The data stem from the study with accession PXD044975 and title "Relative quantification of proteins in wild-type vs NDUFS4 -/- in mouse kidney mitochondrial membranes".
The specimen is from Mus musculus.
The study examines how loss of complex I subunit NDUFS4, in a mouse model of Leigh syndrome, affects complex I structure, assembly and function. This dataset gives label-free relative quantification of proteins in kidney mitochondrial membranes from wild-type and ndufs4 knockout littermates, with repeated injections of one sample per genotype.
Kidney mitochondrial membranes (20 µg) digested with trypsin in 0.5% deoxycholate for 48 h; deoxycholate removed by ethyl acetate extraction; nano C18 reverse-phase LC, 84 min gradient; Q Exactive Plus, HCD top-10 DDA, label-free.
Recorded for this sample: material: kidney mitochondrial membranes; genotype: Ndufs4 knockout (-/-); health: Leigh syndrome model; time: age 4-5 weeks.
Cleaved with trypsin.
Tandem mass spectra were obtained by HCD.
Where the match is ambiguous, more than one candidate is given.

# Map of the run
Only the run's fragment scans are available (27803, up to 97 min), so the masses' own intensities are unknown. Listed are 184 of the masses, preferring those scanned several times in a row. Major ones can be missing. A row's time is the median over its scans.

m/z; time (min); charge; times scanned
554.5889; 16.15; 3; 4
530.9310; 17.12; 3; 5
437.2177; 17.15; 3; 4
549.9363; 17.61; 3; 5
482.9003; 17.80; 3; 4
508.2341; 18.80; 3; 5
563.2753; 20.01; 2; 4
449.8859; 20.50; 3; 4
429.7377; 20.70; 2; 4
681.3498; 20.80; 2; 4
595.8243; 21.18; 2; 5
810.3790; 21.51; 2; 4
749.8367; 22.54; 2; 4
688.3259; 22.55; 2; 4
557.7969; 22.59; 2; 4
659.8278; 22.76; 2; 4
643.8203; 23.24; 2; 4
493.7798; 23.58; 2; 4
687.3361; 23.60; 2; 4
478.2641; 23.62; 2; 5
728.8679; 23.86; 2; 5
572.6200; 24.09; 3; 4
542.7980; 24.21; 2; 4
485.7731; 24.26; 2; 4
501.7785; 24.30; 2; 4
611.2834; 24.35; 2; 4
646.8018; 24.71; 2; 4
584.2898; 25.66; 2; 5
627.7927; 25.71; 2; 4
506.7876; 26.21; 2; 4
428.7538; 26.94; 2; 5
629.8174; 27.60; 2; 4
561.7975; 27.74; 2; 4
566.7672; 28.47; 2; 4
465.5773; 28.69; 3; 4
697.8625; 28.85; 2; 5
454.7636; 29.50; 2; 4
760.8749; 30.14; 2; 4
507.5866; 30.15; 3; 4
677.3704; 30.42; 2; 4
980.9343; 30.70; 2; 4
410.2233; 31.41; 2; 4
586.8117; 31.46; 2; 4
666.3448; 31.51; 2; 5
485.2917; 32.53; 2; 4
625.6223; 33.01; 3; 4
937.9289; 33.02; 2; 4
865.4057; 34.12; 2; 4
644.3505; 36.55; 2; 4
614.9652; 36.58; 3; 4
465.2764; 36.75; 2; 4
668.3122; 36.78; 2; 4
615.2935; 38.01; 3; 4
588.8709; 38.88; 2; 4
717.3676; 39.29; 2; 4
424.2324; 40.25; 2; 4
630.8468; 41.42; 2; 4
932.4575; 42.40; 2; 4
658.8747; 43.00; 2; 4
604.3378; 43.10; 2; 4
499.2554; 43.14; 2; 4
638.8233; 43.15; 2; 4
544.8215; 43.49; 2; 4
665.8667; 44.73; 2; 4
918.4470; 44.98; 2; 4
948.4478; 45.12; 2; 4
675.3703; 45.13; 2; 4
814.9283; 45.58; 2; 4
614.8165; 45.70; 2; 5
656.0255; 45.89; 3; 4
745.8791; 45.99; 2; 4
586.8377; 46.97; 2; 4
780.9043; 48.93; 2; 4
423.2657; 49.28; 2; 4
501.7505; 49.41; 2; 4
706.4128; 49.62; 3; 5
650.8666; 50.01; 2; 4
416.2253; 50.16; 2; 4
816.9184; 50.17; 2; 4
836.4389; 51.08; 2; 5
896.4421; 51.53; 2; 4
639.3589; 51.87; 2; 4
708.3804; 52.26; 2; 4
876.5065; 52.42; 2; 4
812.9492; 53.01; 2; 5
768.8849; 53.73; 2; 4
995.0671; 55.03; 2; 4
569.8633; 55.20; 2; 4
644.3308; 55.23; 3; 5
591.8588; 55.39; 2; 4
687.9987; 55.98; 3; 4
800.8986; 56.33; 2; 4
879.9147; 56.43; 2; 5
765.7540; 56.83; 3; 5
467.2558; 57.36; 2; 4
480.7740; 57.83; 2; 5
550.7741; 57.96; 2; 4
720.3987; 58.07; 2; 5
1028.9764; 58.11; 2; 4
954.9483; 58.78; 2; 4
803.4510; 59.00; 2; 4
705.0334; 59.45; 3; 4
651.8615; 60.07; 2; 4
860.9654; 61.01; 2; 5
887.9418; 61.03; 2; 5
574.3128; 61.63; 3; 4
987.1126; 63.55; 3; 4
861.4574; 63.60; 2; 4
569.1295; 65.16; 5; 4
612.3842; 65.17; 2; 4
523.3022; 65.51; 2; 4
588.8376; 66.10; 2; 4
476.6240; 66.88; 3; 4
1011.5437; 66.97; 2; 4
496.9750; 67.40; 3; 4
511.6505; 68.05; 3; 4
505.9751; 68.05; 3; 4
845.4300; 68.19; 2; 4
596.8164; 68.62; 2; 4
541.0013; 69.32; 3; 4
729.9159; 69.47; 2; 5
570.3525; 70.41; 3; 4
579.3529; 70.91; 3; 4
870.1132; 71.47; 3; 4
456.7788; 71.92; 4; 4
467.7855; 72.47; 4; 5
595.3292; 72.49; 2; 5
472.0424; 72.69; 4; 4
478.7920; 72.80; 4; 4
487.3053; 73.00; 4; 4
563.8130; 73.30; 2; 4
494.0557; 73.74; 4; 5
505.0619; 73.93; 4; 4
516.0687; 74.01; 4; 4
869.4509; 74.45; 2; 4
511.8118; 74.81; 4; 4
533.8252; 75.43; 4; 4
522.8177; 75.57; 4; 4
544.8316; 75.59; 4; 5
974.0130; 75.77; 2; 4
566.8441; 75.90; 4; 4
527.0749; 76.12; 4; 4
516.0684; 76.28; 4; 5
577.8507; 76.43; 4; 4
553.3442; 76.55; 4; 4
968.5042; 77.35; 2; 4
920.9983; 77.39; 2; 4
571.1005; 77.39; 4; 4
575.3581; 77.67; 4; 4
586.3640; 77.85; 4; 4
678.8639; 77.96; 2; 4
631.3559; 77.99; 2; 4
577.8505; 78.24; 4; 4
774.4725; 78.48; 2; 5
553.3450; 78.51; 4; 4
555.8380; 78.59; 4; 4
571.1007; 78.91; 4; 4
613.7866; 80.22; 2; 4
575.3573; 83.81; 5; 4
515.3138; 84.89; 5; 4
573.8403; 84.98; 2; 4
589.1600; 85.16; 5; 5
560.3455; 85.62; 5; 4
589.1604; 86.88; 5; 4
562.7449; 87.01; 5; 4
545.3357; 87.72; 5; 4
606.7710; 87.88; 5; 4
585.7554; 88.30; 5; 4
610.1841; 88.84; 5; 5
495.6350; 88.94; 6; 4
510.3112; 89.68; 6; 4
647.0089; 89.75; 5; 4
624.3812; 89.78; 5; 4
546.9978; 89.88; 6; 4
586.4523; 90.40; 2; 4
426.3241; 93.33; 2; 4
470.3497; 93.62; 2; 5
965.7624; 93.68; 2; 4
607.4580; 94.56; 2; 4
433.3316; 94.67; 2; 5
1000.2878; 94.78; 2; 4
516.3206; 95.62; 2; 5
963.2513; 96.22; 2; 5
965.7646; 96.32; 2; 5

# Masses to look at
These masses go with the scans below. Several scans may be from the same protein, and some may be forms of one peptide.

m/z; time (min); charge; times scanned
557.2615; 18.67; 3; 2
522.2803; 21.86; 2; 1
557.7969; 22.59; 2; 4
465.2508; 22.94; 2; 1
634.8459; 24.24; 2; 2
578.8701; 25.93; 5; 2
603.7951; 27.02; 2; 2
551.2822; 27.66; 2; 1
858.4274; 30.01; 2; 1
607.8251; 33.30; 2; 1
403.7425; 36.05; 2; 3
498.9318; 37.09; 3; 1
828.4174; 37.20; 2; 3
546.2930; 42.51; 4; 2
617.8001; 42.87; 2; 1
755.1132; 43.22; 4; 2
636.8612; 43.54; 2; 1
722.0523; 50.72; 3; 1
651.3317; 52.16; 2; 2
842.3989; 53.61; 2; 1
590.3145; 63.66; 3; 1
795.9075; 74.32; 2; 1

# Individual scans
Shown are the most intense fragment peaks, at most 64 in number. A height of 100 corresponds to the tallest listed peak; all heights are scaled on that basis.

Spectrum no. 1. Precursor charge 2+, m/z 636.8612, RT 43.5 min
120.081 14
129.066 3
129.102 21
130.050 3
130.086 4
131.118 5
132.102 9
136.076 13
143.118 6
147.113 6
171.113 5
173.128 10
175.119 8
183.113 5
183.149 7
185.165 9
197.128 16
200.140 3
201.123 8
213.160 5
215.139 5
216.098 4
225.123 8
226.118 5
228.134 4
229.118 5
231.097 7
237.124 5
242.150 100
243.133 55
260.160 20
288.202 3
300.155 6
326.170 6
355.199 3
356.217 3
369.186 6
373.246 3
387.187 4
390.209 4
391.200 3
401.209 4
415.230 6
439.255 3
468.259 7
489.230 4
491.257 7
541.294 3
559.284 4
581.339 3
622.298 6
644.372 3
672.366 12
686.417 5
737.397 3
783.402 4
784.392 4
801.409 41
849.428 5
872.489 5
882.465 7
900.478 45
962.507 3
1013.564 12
What each peak is: 132.102 (y(1)), 216.098 (int(ASG)), 242.150 (y(2)-H2O), 243.133 (y(2)-NH3), 260.160 (y(2)), 300.155 (int(GIE)), 356.217 (y(3)-NH3), 373.246 (y(3)), 387.187 (int(SGIE)), 401.209 (b(8)(2+)), 415.230 (b(4)), 559.284 (b(6)), 644.372 (a(7)), 672.366 (b(7)), 783.402 (b(8)-H2O), 801.409 (b(8)), 872.489 (a(9)), 882.465 (b(9)-H2O), 900.478 (b(9)), 1013.564 (b(10))
Candidate sequences: {"KSQASGIEVIQL": "99%"}

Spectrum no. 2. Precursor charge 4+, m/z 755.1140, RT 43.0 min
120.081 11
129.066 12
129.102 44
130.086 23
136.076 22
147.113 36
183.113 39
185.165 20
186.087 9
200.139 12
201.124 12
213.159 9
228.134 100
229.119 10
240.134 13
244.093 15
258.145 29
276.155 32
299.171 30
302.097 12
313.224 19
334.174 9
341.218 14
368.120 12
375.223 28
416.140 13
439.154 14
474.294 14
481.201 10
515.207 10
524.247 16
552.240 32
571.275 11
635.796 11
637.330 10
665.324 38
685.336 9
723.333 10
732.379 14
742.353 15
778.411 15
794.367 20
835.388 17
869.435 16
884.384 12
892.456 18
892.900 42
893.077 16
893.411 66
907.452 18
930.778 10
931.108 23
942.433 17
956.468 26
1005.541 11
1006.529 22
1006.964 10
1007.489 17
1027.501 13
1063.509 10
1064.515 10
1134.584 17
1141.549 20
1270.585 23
What each peak is: 129.066 (b(2)), 129.102 (y(1)-H2O), 130.086 (y(1)-NH3), 147.113 (y(1)), 185.165 (int(VL-CO)), 186.087 (int(NA)), 200.139 (a(3)), 201.124 (int(EV-CO)), 213.159 (int(VL)), 228.134 (b(3)), 229.119 (int(EV)), 244.093 (int(EN)), 258.145 (y(2)-H2O), 276.155 (y(2)), 302.097 (int(ADD)), 313.224 (a(4)), 341.218 (b(4)), 368.120 (int(DDH)), 375.223 (y(3)), 416.140 (int(N(deam)GEN)), 439.154 (int(ADDH)), 474.294 (y(4)), 481.201 (int(DDHL)), 571.275 (y(10)(2+)), 635.796 (y(11)(2+)), 685.336 (y(12)(2+)), 732.379 (y(6)), 742.353 (y(13)(2+)), 835.388 (y(15)(2+)), 869.435 (y(7)), 884.384 (y(16)-NH3(2+)), 892.456 (b(9)), 892.900 (y(16)(2+)), 893.077 (y(24)(3+)), 930.778 (y(25)(3+)), 931.108 (y(25)(3+) 13C), 942.433 (y(17)(2+)), 956.468 (y(8)), 1005.541 (b(10)), 1006.964 (y(18)(2+)), 1027.501 (y(9)), 1063.509 (y(19)(2+)), 1134.584 (b(11)), 1141.549 (y(10)), 1270.585 (y(11))
Candidate sequences: {"AGVLADDHLIEVN(deam)GENVENASHEEVVEK": "98%"}

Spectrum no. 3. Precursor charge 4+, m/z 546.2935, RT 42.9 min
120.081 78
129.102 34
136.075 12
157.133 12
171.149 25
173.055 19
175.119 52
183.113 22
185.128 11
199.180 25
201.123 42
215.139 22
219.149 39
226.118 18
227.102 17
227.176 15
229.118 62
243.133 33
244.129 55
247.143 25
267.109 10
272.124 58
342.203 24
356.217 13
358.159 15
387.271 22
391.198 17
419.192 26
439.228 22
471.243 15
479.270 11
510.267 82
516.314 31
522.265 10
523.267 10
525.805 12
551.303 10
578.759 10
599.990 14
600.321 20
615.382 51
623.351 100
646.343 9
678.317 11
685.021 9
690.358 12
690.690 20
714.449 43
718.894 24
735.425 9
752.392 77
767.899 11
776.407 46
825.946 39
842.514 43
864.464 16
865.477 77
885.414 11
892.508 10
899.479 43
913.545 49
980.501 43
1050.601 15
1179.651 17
What each peak is: 120.081 (imm(F)), 175.119 (y(1)), 201.123 (a(2)), 229.118 (b(2)), 272.124 (int(N(deam)GV)), 342.203 (int(VEL)), 387.271 (y(3)), 419.192 (int(N(deam)GVF)), 516.314 (y(4)), 523.267 (b(14)(3+)), 525.805 (y(9)(2+)), 599.990 (y(15)(3+)), 600.321 (y(15)(3+) 13C), 615.382 (y(5)), 646.343 (y(11)-NH3(2+)), 690.358 (y(18)(3+)), 690.690 (y(18)(3+) 13C), 714.449 (y(6)), 718.894 (y(12)(2+)), 767.899 (y(13)-NH3(2+)), 776.407 (y(13)(2+)), 825.946 (y(14)(2+)), 842.514 (y(7)), 899.479 (y(15)(2+)), 913.545 (y(8)), 1050.601 (y(9)), 1179.651 (y(10))
Candidate sequences: {"IN(deam)GVFVDKEEHAQVVELVR": "98%"}

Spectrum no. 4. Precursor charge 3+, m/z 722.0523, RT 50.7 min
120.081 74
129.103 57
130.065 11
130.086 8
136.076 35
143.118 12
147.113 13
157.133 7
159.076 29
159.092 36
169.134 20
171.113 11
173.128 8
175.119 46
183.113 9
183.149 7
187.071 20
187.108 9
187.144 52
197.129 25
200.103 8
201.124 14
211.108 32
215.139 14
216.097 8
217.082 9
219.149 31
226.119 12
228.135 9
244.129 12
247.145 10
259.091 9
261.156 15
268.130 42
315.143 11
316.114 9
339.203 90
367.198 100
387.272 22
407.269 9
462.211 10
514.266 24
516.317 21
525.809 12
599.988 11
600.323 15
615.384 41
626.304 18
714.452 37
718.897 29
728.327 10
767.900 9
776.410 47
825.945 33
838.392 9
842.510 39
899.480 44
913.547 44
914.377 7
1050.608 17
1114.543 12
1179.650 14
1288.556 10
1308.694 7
Compared with scan 3, this peptide measures about 18.01 Da lighter. The peaks in common include scan 3's y(8), y(9), y(9)(2+), y(10), y(12)(2+), y(13)(2+), y(14)(2+) and y(15)(2+). Moved by the same mass: that scan's b(2) to 211.108.
What each peak is: 120.081 (imm(F)), 175.119 (y(1)), 183.113 (a(2)), 200.103 (int(AQ)), 211.108 (b(2)), 219.149 (int(VF-CO)), 228.135 (int(QV)), 244.129 (int(DK)), 247.145 (int(VF)), 259.091 (int(EE)), 268.130 (b(3)), 339.203 (a(4)), 367.198 (b(4)), 387.272 (y(3)), 514.266 (b(5)), 516.317 (y(4)), 525.809 (y(9)(2+)), 615.384 (y(5)), 626.304 (b(11)(2+)), 714.452 (y(6)), 718.897 (y(12)(2+)), 767.900 (y(13)-NH3(2+)), 776.410 (y(13)(2+)), 825.945 (y(14)(2+)), 842.510 (y(7)), 899.480 (y(15)(2+)), 913.547 (y(8)), 1050.608 (y(9)), 1114.543 (b(10)), 1179.650 (y(10)), 1308.694 (y(11))
Candidate sequences: {"IN(-nh3)GVFVDKEEHAQVVELVR": "70%"}

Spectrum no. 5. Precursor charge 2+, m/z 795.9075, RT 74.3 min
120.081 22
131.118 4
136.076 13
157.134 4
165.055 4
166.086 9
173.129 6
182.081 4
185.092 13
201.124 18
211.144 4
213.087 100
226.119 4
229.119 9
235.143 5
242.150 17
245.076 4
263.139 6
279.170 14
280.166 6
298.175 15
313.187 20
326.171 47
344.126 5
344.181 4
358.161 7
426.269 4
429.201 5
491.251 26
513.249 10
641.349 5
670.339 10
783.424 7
What each peak is: 120.081 (imm(F)), 166.086 (y(1)), 242.150 (b(2)), 279.170 (y(2)), 313.187 (b(3)), 326.171 (int(PDI)), 344.126 (int(MPD)), 358.161 (int(IED)), 426.269 (b(4)), 429.201 (int(AIED)), 491.251 (y(4)), 670.339 (b(6)), 783.424 (b(7))
Candidate sequences: {"LQAIEDLVSMPDIF": "99%"}

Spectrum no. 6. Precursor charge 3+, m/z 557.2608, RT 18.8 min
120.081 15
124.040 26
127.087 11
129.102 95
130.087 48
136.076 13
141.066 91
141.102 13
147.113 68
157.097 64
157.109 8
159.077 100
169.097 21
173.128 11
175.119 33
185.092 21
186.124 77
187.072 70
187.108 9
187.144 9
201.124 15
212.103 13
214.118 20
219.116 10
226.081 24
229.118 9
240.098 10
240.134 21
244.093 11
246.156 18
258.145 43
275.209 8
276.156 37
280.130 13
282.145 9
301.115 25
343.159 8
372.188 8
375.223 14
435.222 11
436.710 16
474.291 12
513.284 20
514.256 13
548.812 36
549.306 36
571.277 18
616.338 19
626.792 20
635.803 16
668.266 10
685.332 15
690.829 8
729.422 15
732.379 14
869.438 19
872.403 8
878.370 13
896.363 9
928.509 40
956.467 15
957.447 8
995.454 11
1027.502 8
Relative to scan 2, this peptide measures about 1347.67 Da lighter. Shared peaks include scan 2's y(4), y(6), y(7), y(8), y(9), y(10)(2+), y(11)(2+) and y(12)(2+).
What each peak is: 129.102 (y(1)-H2O), 130.087 (y(1)-NH3), 147.113 (y(1)), 159.077 (a(2)), 187.072 (b(2)), 258.145 (y(2)-H2O), 276.156 (y(2)), 301.115 (b(3)), 343.159 (int(ENV)), 375.223 (y(3)), 435.222 (y(7)(2+)), 474.291 (y(4)), 514.256 (y(9)(2+)), 571.277 (y(10)(2+)), 626.792 (y(11)-H2O(2+)), 635.803 (y(11)(2+)), 685.332 (y(12)(2+)), 732.379 (y(6)), 869.438 (y(7)), 956.467 (y(8)), 1027.502 (y(9))
Candidate sequences: {"GENVENASHEEVVEK": "99%"}

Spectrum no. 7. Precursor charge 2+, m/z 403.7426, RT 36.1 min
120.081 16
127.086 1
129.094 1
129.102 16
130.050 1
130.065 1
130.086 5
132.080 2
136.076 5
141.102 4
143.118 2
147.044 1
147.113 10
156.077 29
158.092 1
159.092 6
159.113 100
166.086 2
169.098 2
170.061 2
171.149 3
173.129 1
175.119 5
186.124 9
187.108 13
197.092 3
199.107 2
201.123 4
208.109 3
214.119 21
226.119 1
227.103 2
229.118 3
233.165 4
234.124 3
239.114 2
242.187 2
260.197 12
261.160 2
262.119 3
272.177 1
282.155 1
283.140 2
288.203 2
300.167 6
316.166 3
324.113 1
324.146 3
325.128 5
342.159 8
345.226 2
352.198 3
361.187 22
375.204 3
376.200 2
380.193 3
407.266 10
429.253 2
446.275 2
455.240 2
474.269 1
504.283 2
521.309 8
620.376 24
What each peak is: 120.081 (imm(F)), 129.102 (y(1)-H2O), 130.086 (y(1)-NH3), 147.113 (y(1)), 159.113 (a(2)), 169.098 (b(2)-H2O), 186.124 (int(VN-CO)), 187.108 (b(2)), 214.119 (int(VN)), 234.124 (int(NF-CO)), 242.187 (y(2)-H2O), 260.197 (y(2)), 261.160 (y(4)(2+)), 262.119 (int(NF)), 361.187 (int(VNF)), 375.204 (int(NFL)), 407.266 (y(3)), 474.269 (int(VNFL)), 504.283 (y(4)-NH3), 521.309 (y(4)), 620.376 (y(5))
Candidate sequences: {"SVVNFLK": "98%"}

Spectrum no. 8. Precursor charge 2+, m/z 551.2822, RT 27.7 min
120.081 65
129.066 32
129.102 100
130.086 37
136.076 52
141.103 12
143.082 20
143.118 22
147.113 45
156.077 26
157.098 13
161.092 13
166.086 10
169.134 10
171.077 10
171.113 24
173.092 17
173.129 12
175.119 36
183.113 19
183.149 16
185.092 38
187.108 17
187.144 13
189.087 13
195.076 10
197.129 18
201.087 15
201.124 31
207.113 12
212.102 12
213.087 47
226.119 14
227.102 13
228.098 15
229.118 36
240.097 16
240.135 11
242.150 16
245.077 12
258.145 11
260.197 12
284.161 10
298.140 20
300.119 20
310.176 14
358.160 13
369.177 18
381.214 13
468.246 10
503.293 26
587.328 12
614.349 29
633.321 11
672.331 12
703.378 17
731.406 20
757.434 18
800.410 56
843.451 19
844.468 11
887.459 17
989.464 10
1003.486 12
What each peak is: 129.102 (y(1)-H2O), 130.086 (y(1)-NH3), 136.076 (imm(Y)), 147.113 (y(1)), 161.092 (a(2)), 171.077 (b(2)-H2O), 189.087 (b(2)), 284.161 (b(3)-H2O), 310.176 (y(2)), 381.214 (y(3)), 672.331 (y(6))
Candidate sequences: {"STIGAGAYAYK": "85%"}

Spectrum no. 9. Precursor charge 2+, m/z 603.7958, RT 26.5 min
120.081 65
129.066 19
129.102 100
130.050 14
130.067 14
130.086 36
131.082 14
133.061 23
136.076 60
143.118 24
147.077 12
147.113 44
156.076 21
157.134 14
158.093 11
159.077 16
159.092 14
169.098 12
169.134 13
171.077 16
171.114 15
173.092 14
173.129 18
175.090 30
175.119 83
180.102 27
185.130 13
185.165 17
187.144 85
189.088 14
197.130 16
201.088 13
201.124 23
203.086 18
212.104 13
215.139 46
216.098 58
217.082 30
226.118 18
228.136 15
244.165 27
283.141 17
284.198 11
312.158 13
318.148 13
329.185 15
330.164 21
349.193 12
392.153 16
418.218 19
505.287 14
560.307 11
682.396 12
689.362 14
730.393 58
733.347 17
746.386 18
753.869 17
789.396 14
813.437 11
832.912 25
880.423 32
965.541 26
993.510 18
What each peak is: 129.102 (y(1)-H2O), 130.086 (y(1)-NH3), 147.113 (y(1)), 189.088 (a(2)), 217.082 (b(2)), 312.158 (b(3)-H2O), 330.164 (b(3)), 349.193 (y(3)), 505.287 (y(5)), 730.393 (y(7))
Candidate sequences: {"TDIM(ox)PQGVAMK": "99%"}

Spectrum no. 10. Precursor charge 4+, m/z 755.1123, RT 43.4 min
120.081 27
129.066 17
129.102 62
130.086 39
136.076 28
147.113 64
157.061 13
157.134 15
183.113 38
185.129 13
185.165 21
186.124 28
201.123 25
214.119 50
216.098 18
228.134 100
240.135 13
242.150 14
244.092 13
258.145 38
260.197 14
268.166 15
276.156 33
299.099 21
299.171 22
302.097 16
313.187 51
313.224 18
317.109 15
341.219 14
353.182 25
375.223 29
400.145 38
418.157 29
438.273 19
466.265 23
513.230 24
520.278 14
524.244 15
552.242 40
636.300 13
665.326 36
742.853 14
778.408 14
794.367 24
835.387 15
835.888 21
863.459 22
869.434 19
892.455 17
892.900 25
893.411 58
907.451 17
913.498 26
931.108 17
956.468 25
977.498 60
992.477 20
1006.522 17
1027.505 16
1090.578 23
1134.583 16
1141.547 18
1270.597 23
The same precursor as scan 2 and at about the same time. Shared peaks include that scan's y(3), y(7), y(8), y(9), y(10), y(11), y(15)(2+) and y(16)(2+).
What each peak is: 129.066 (b(2)), 129.102 (y(1)-H2O), 130.086 (y(1)-NH3), 147.113 (y(1)), 228.134 (b(3)), 258.145 (y(2)-H2O), 276.156 (y(2)), 302.097 (int(ADD)), 313.224 (a(4)), 341.219 (b(4)), 375.223 (y(3)), 835.387 (y(15)(2+)), 835.888 (y(15)(2+) 13C), 869.434 (y(7)), 892.455 (b(9)), 892.900 (y(16)(2+)), 956.468 (y(8)), 1027.505 (y(9)), 1134.583 (b(11)), 1141.547 (y(10)), 1270.597 (y(11))
Candidate sequences: {"AGVLADDHLIEVN(deam)GENVENASHEEVVEK": "80%", "AGVLADDHLIEVNGEN(deam)VENASHEEVVEK": "20%"}
The doubt is over which residue is modified.

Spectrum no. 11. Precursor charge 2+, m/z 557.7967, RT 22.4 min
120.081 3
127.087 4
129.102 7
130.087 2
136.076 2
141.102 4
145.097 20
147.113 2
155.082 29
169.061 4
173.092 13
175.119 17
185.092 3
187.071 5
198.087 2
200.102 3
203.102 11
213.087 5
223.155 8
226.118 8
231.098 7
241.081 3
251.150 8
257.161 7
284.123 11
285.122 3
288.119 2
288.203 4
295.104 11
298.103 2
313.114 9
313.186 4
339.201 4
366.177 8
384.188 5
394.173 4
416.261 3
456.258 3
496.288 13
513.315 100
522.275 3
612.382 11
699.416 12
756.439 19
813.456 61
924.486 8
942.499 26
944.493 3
What each peak is: 145.097 (a(2)), 155.082 (b(2)-H2O), 169.061 (int(EG-H2O)), 173.092 (b(2)), 175.119 (y(1)), 187.071 (int(EG)), 203.102 (int(TE-CO)), 213.087 (int(TE-H2O)), 226.118 (int(PQ)), 231.098 (int(TE)), 284.123 (b(3)-H2O), 288.119 (int(TEG)), 288.203 (y(2)), 339.201 (int(PQI)), 416.261 (y(3)), 496.288 (y(4)-NH3), 513.315 (y(4)), 522.275 (y(10)(2+)), 612.382 (y(5)), 699.416 (y(6)), 756.439 (y(7)), 813.456 (y(8)), 924.486 (y(9)-H2O), 942.499 (y(9))
Candidate sequences: {"ATEGGSVPQIR": "99%"}

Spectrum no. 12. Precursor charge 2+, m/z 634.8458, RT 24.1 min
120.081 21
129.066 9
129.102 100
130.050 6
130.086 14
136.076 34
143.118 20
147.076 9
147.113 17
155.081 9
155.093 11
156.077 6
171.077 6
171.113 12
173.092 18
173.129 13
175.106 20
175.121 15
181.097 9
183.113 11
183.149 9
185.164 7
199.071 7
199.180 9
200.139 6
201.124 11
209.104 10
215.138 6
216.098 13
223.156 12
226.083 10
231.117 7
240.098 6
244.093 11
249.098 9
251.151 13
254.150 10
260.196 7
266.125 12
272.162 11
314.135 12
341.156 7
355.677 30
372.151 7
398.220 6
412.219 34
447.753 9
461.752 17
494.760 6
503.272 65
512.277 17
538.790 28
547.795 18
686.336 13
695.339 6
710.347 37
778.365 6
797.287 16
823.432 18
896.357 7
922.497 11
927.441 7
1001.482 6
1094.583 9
What each peak is: 175.106 (y(2)), 254.150 (int(VTA-H2O)), 272.162 (int(VTA)), 355.677 (b(6)(2+)), 412.219 (b(7)(2+)), 461.752 (b(8)(2+)), 503.272 (b(9)-H2O(2+)), 512.277 (b(9)(2+)), 538.790 (b(10)-H2O(2+)), 547.795 (b(10)(2+)), 710.347 (b(6)), 823.432 (b(7)), 922.497 (b(8)), 1094.583 (b(10))
Candidate sequences: {"KVETDHIVTAVG": "65%"}

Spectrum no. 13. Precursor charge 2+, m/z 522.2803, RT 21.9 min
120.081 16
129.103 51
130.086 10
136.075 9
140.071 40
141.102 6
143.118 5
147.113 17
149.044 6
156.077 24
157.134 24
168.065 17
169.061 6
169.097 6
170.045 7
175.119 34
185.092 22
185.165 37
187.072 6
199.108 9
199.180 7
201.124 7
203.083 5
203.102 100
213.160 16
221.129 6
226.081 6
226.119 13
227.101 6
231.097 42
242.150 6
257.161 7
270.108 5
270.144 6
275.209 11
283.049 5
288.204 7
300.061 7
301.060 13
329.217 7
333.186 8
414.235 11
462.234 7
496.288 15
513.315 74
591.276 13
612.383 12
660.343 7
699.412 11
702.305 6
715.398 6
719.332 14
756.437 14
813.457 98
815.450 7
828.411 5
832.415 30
Against scan 11, this peptide measures about 71.03 Da lighter. Recurring here: that scan's y(1), y(2), y(4), y(5), y(6), y(7) and y(8).
What each peak is: 169.061 (int(EG-H2O)), 175.119 (y(1)), 187.072 (int(EG)), 203.102 (a(2)), 226.119 (int(PQ)), 231.097 (b(2)), 242.150 (int(QI)), 270.108 (b(3)-H2O), 288.204 (y(2)), 496.288 (y(4)-NH3), 513.315 (y(4)), 612.383 (y(5)), 699.412 (y(6)), 756.437 (y(7)), 813.457 (y(8))
Candidate sequences: {"TEGGSVPQIR": "99%"}

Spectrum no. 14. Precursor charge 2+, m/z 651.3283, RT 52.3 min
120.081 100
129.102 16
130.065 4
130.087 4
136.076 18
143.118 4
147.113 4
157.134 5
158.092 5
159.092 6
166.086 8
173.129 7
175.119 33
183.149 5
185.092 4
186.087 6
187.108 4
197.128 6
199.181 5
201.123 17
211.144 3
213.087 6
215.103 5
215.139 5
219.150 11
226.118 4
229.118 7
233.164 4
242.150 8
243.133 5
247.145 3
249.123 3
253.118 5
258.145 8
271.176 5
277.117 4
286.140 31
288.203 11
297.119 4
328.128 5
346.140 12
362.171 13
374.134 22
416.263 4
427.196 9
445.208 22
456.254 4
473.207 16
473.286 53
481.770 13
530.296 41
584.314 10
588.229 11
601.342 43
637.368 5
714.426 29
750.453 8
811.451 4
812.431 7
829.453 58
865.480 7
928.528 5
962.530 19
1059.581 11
What each peak is: 120.081 (imm(F)), 158.092 (y(1)-NH3), 175.119 (y(1)), 186.087 (int(QG)), 187.108 (int(VD-CO)), 201.123 (int(DL-CO)), 215.103 (int(VD)), 219.150 (int(FV-CO)), 229.118 (int(DL)), 242.150 (int(LQ)), 247.145 (int(FV)), 271.176 (y(2)-NH3), 288.203 (y(2)), 346.140 (a(3)), 362.171 (int(DFV)), 374.134 (b(3)), 416.263 (y(3)), 445.208 (a(4)), 456.254 (y(4)-NH3), 473.207 (b(4)), 473.286 (y(4)), 584.314 (y(5)-NH3), 588.229 (b(5)), 601.342 (y(5)), 714.426 (y(6)), 811.451 (y(7)-H2O), 812.431 (y(7)-NH3), 829.453 (y(7)), 928.528 (y(8))
Candidate sequences: {"(pyro)-QDFVDLQGQLR": "99%"}

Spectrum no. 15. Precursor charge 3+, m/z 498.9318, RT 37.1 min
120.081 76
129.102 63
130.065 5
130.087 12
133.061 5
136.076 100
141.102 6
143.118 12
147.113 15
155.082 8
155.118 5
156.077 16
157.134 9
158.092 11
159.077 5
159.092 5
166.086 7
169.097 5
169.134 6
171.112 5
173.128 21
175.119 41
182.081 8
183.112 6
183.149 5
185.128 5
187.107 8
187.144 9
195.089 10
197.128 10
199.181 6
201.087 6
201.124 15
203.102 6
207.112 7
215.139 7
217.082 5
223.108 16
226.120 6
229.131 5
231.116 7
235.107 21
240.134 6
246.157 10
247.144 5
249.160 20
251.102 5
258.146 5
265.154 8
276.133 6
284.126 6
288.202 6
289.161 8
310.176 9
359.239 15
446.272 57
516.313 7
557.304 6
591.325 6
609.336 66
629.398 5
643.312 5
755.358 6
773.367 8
What each peak is: 136.076 (imm(Y)), 158.092 (y(1)-NH3), 175.119 (y(1)), 201.124 (a(2)), 229.131 (y(2)-NH3), 246.157 (y(2)), 359.239 (y(3)), 446.272 (y(4)), 591.325 (y(5)-H2O), 609.336 (y(5)), 755.358 (b(7)-H2O), 773.367 (b(7))
Candidate sequences: {"LDKEAESIYSLAR": "99%"}

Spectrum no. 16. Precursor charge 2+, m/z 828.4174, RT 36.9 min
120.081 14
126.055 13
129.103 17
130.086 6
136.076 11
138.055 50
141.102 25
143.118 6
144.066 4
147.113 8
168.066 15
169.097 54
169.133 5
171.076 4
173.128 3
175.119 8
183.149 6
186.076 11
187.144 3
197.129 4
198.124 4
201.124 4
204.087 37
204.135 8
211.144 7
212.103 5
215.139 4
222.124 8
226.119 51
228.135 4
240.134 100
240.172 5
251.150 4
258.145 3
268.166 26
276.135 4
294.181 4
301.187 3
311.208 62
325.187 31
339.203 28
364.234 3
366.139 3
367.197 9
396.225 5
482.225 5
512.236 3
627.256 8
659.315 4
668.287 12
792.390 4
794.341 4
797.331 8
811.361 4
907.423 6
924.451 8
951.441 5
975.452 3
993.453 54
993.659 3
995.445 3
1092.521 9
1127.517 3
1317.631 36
What each peak is: 129.103 (y(1)-H2O), 130.086 (y(1)-NH3), 136.076 (imm(Y)), 141.102 (a(2)), 147.113 (y(1)), 169.097 (b(2)), 169.133 (int(VP-CO)), 197.129 (int(VP)), 198.124 (int(PQ-CO)), 204.135 (y(2)), 222.124 (b(3)-H2O), 226.119 (int(PQ)), 228.135 (int(QV)), 240.134 (b(3)), 268.166 (int(PAV)), 311.208 (a(4)), 325.187 (int(VPQ)), 339.203 (b(4)), 367.197 (y(3)), 396.225 (int(AVPQ)), 482.225 (y(4)), 512.236 (int(PVEGE)), 659.315 (y(12)(2+)), 668.287 (y(6)), 797.331 (y(7)), 993.453 (y(9)), 1092.521 (y(10)), 1317.631 (y(12))
Candidate sequences: {"APAVPQVPVEGEDYGK": "99%"}

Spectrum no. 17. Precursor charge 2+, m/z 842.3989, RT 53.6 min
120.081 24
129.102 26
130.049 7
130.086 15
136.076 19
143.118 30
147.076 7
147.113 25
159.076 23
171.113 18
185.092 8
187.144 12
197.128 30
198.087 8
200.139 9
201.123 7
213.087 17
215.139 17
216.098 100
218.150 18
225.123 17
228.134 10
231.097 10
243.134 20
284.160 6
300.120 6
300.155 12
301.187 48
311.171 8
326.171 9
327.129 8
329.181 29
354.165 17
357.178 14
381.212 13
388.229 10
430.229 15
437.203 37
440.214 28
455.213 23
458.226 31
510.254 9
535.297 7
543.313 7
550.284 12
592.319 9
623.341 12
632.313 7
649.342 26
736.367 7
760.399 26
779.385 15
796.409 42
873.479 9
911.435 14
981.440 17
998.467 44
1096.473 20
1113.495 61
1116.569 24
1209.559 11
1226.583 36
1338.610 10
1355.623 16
What each peak is: 120.081 (imm(F)), 143.118 (int(GL-CO)), 159.076 (b(2)), 171.113 (int(GL)), 198.087 (b(3)-H2O), 215.139 (int(LE-CO)), 216.098 (b(3)), 225.123 (int(LE-H2O)), 228.134 (int(GGL)), 243.134 (int(LE)), 300.155 (int(GLE)), 301.187 (a(4)), 311.171 (b(4)-H2O), 329.181 (b(4)), 357.178 (int(GGLE)), 388.229 (y(3)), 430.229 (a(5)), 440.214 (b(5)-H2O), 458.226 (b(5)), 535.297 (y(4)), 592.319 (y(5)), 632.313 (y(6)-NH3), 649.342 (y(6)), 779.385 (y(7)-NH3), 796.409 (y(7)), 911.435 (y(8)), 981.440 (y(9)-NH3), 998.467 (y(9)), 1096.473 (y(10)-NH3), 1113.495 (y(10)), 1209.559 (y(11)-NH3), 1226.583 (y(11)), 1355.623 (y(12))
Candidate sequences: {"TGGLEIDSDFGGFRVN": "99%"}

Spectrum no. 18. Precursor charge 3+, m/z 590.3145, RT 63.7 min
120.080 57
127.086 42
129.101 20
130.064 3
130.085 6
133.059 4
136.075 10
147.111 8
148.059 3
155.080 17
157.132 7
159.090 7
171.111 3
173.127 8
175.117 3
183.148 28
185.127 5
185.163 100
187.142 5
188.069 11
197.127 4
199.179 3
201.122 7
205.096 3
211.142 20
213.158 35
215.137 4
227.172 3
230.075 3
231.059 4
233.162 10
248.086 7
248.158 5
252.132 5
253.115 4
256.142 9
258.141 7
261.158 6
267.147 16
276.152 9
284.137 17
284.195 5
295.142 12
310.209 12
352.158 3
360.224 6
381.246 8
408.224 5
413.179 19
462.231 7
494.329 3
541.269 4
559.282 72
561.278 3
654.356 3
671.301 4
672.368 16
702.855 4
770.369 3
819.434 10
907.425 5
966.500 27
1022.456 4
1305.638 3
What each peak is: 127.086 (a(2)), 129.101 (y(1)-H2O), 130.085 (y(1)-NH3), 136.075 (imm(Y)), 147.111 (y(1)), 155.080 (b(2)), 248.158 (y(2)), 252.132 (b(3)), 671.301 (y(5)), 702.855 (y(12)(2+)), 770.369 (y(6)), 907.425 (y(7)), 1022.456 (y(8)), 1305.638 (y(11))
Candidate sequences: {"GPPIVALVDHVMEYTK": "99%"}

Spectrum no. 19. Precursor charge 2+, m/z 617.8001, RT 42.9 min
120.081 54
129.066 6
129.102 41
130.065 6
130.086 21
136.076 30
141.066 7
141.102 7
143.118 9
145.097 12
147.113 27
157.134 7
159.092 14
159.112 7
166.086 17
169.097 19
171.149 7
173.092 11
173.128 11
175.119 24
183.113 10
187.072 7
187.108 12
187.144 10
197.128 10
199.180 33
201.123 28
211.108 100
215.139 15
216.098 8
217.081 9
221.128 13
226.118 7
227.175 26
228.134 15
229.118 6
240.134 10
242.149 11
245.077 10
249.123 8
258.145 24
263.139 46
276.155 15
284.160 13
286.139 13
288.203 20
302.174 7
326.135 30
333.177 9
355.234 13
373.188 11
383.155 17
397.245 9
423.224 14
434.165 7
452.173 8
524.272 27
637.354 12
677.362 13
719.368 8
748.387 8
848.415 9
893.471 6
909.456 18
What each peak is: 120.081 (imm(F)), 129.102 (y(1)-H2O), 130.086 (y(1)-NH3), 147.113 (y(1)), 183.113 (a(2)), 211.108 (b(2)), 258.145 (y(2)-H2O), 276.155 (y(2)), 326.135 (b(3)), 383.155 (b(4)), 423.224 (y(3)), 452.173 (b(5)-H2O), 524.272 (y(4)), 637.354 (y(5)), 748.387 (y(6)-NH3)
Candidate sequences: {"LN(-nh3)DGSQITFEK": "65%"}

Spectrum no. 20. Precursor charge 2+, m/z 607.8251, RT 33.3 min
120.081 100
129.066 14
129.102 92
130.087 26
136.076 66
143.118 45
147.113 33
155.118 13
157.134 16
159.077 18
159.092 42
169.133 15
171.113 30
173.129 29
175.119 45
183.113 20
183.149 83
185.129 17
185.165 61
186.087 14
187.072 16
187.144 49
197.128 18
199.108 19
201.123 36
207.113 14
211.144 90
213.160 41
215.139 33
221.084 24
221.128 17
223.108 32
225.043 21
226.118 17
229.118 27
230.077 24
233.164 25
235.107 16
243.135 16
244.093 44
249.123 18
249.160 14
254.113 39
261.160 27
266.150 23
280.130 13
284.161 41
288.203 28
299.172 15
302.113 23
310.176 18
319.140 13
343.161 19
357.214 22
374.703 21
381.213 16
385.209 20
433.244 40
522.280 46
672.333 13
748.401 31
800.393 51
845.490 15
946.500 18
Against scan 8, this peptide measures about 113.09 Da heavier. Shared peaks include scan 8's y(1), y(2), y(3) and y(6).
What each peak is: 129.102 (y(1)-H2O), 130.087 (y(1)-NH3), 136.076 (imm(Y)), 147.113 (y(1)), 173.129 (a(2)), 183.113 (b(2)-H2O), 201.123 (b(2)), 284.161 (b(3)-H2O), 310.176 (y(2)), 381.213 (y(3)), 672.333 (y(6)), 800.393 (y(8))
Candidate sequences: {"LSTIGAGAYAYK": "99%"}

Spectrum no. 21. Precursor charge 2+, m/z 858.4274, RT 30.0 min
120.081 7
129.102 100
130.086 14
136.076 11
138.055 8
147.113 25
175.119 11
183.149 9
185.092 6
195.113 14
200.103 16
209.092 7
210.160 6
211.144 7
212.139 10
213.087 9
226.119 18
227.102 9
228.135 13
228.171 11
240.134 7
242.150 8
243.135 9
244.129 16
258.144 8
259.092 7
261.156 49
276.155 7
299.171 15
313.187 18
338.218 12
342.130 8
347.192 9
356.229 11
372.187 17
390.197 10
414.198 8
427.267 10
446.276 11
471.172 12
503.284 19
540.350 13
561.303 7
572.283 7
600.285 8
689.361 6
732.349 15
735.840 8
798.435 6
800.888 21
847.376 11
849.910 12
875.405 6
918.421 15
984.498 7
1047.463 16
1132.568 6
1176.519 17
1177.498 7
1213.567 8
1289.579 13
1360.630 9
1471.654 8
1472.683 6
What each peak is: 129.102 (y(1)-H2O), 130.086 (y(1)-NH3), 147.113 (y(1)), 228.135 (b(2)), 258.144 (y(2)-H2O), 276.155 (y(2)), 347.192 (y(3)), 503.284 (y(4)), 849.910 (precursor-NH3(2+)), 1213.567 (b(11))
Candidate sequences: {"QVPTVEAPEMMRAEK": "60%"}

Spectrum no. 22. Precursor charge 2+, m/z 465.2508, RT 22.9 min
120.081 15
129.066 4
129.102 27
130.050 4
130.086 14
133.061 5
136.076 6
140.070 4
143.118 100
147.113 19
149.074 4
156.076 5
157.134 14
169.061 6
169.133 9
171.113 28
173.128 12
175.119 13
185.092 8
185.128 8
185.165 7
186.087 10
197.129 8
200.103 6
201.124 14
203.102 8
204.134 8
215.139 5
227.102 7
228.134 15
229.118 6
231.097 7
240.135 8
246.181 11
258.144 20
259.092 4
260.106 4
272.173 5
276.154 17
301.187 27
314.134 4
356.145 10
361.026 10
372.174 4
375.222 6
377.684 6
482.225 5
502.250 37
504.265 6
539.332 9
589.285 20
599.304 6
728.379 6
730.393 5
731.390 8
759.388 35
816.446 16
What each peak is: 129.102 (y(1)-H2O), 130.086 (y(1)-NH3), 143.118 (a(2)), 147.113 (y(1)), 171.113 (b(2)), 173.128 (int(LS-CO)), 185.092 (int(SP)), 201.124 (int(LS)), 227.102 (int(PE)), 228.134 (b(3)), 231.097 (int(EE-CO)), 258.144 (y(2)-H2O), 259.092 (int(EE)), 276.154 (y(2)), 314.134 (int(SPE)), 356.145 (int(PEE)), 502.250 (y(4)), 589.285 (y(5)), 759.388 (y(7))
Candidate sequences: {"GLGLSPEEK": "99%"}

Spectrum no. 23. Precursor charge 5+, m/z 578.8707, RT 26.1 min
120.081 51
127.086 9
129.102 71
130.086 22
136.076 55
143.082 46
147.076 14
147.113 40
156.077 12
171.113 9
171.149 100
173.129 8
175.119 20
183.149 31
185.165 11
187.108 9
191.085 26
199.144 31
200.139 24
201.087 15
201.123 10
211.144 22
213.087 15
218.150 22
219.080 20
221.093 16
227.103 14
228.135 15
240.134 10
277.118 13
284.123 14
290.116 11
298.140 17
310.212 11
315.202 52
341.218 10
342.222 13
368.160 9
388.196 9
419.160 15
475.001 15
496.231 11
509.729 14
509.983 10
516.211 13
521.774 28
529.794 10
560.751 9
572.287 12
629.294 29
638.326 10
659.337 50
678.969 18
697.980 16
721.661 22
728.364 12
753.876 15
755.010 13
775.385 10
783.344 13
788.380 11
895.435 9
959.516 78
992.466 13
What each peak is: 129.102 (y(1)-H2O), 130.086 (y(1)-NH3), 147.113 (y(1)), 191.085 (a(2)), 200.139 (y(2)-H2O), 201.123 (y(2)-NH3), 218.150 (y(2)), 219.080 (b(2)), 228.135 (int(VAG)), 290.116 (b(3)), 298.140 (int(AEP)), 310.212 (int(PLV)), 315.202 (y(3)), 341.218 (int(LVAG)), 388.196 (y(7)(2+)), 419.160 (b(4)), 496.231 (y(9)(2+)), 516.211 (b(5)), 560.751 (y(10)(2+)), 629.294 (b(6)), 638.326 (y(6)), 678.969 (y(19)(3+)), 697.980 (y(20)(3+)), 721.661 (y(21)(3+)), 728.364 (b(7)), 775.385 (y(7)), 783.344 (y(15)(2+))
Candidate sequences: {"SMAEPLVAGPDEKGETSAESEHDAHPAK": "99%"}

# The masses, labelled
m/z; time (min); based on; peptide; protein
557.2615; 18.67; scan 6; GENVENASHEEVVEK; Pdzk1
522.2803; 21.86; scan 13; TEGGSVPQIR; Aifm1
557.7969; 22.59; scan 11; ATEGGSVPQIR; Aifm1
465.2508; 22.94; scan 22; GLGLSPEEK; Aifm1
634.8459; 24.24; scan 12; KVETDHIVTAVG (uncertain); Aifm1, if the peptide is right
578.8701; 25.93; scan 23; SMAEPLVAGPDEKGETSAESEHDAHPAK; Pdzk1
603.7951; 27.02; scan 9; TDIM(ox)PQGVAMK; Pdzk1
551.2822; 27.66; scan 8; STIGAGAYAYK; Aifm1
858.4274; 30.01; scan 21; QVPTVEAPEMMRAEK (uncertain); Bcl2l13, if the peptide is right
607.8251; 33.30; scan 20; LSTIGAGAYAYK; Aifm1
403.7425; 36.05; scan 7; SVVNFLK; Crat
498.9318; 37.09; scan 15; LDKEAESIYSLAR; Pdzk1
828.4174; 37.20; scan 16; APAVPQVPVEGEDYGK; Aifm1
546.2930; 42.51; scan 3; IN(deam)GVFVDKEEHAQVVELVR; Pdzk1
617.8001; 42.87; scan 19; LN(-nh3)DGSQITFEK (uncertain); Aifm1, if the peptide is right
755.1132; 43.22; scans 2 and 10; AGVLADDHLIEVN(deam)GENVENASHEEVVEK; Pdzk1
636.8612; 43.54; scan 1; KSQASGIEVIQL; Aifm1
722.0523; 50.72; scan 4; IN(-nh3)GVFVDKEEHAQVVELVR (uncertain); Pdzk1, if the peptide is right
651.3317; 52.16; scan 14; (pyro)-QDFVDLQGQLR; Crat
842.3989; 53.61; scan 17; TGGLEIDSDFGGFRVN; Aifm1
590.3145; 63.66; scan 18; GPPIVALVDHVMEYTK; Crat
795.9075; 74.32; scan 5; LQAIEDLVSMPDIF; Crat

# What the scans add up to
- Scans 1, 8, 11, 13, 16, 17, 20 and 22: 8 peptides of Apoptosis-inducing factor 1, mitochondrial (Aifm1, Q9Z0X1). These scans cover residues 74-85, 100-108, 116-126, 321-332, 408-423 and 546-561 of its 612 residues. Scans 12 and 19 may belong here too.
- Scans 2, 3, 6, 9, 10, 15 and 23: 6 peptides of Na(+)/H(+) exchange regulatory cofactor NHE-RF3 (Pdzk1, Q9JIL4). These scans cover residues 58-76, 161-199, 320-332 and 473-500 of its 519 residues. Scan 4 may belong here too.
- Scans 5, 7, 14 and 18: 4 peptides of Carnitine O-acetyltransferase (Crat, P47934). These scans cover residues 127-137, 189-195, 348-363 and 525-538 of its 626 residues.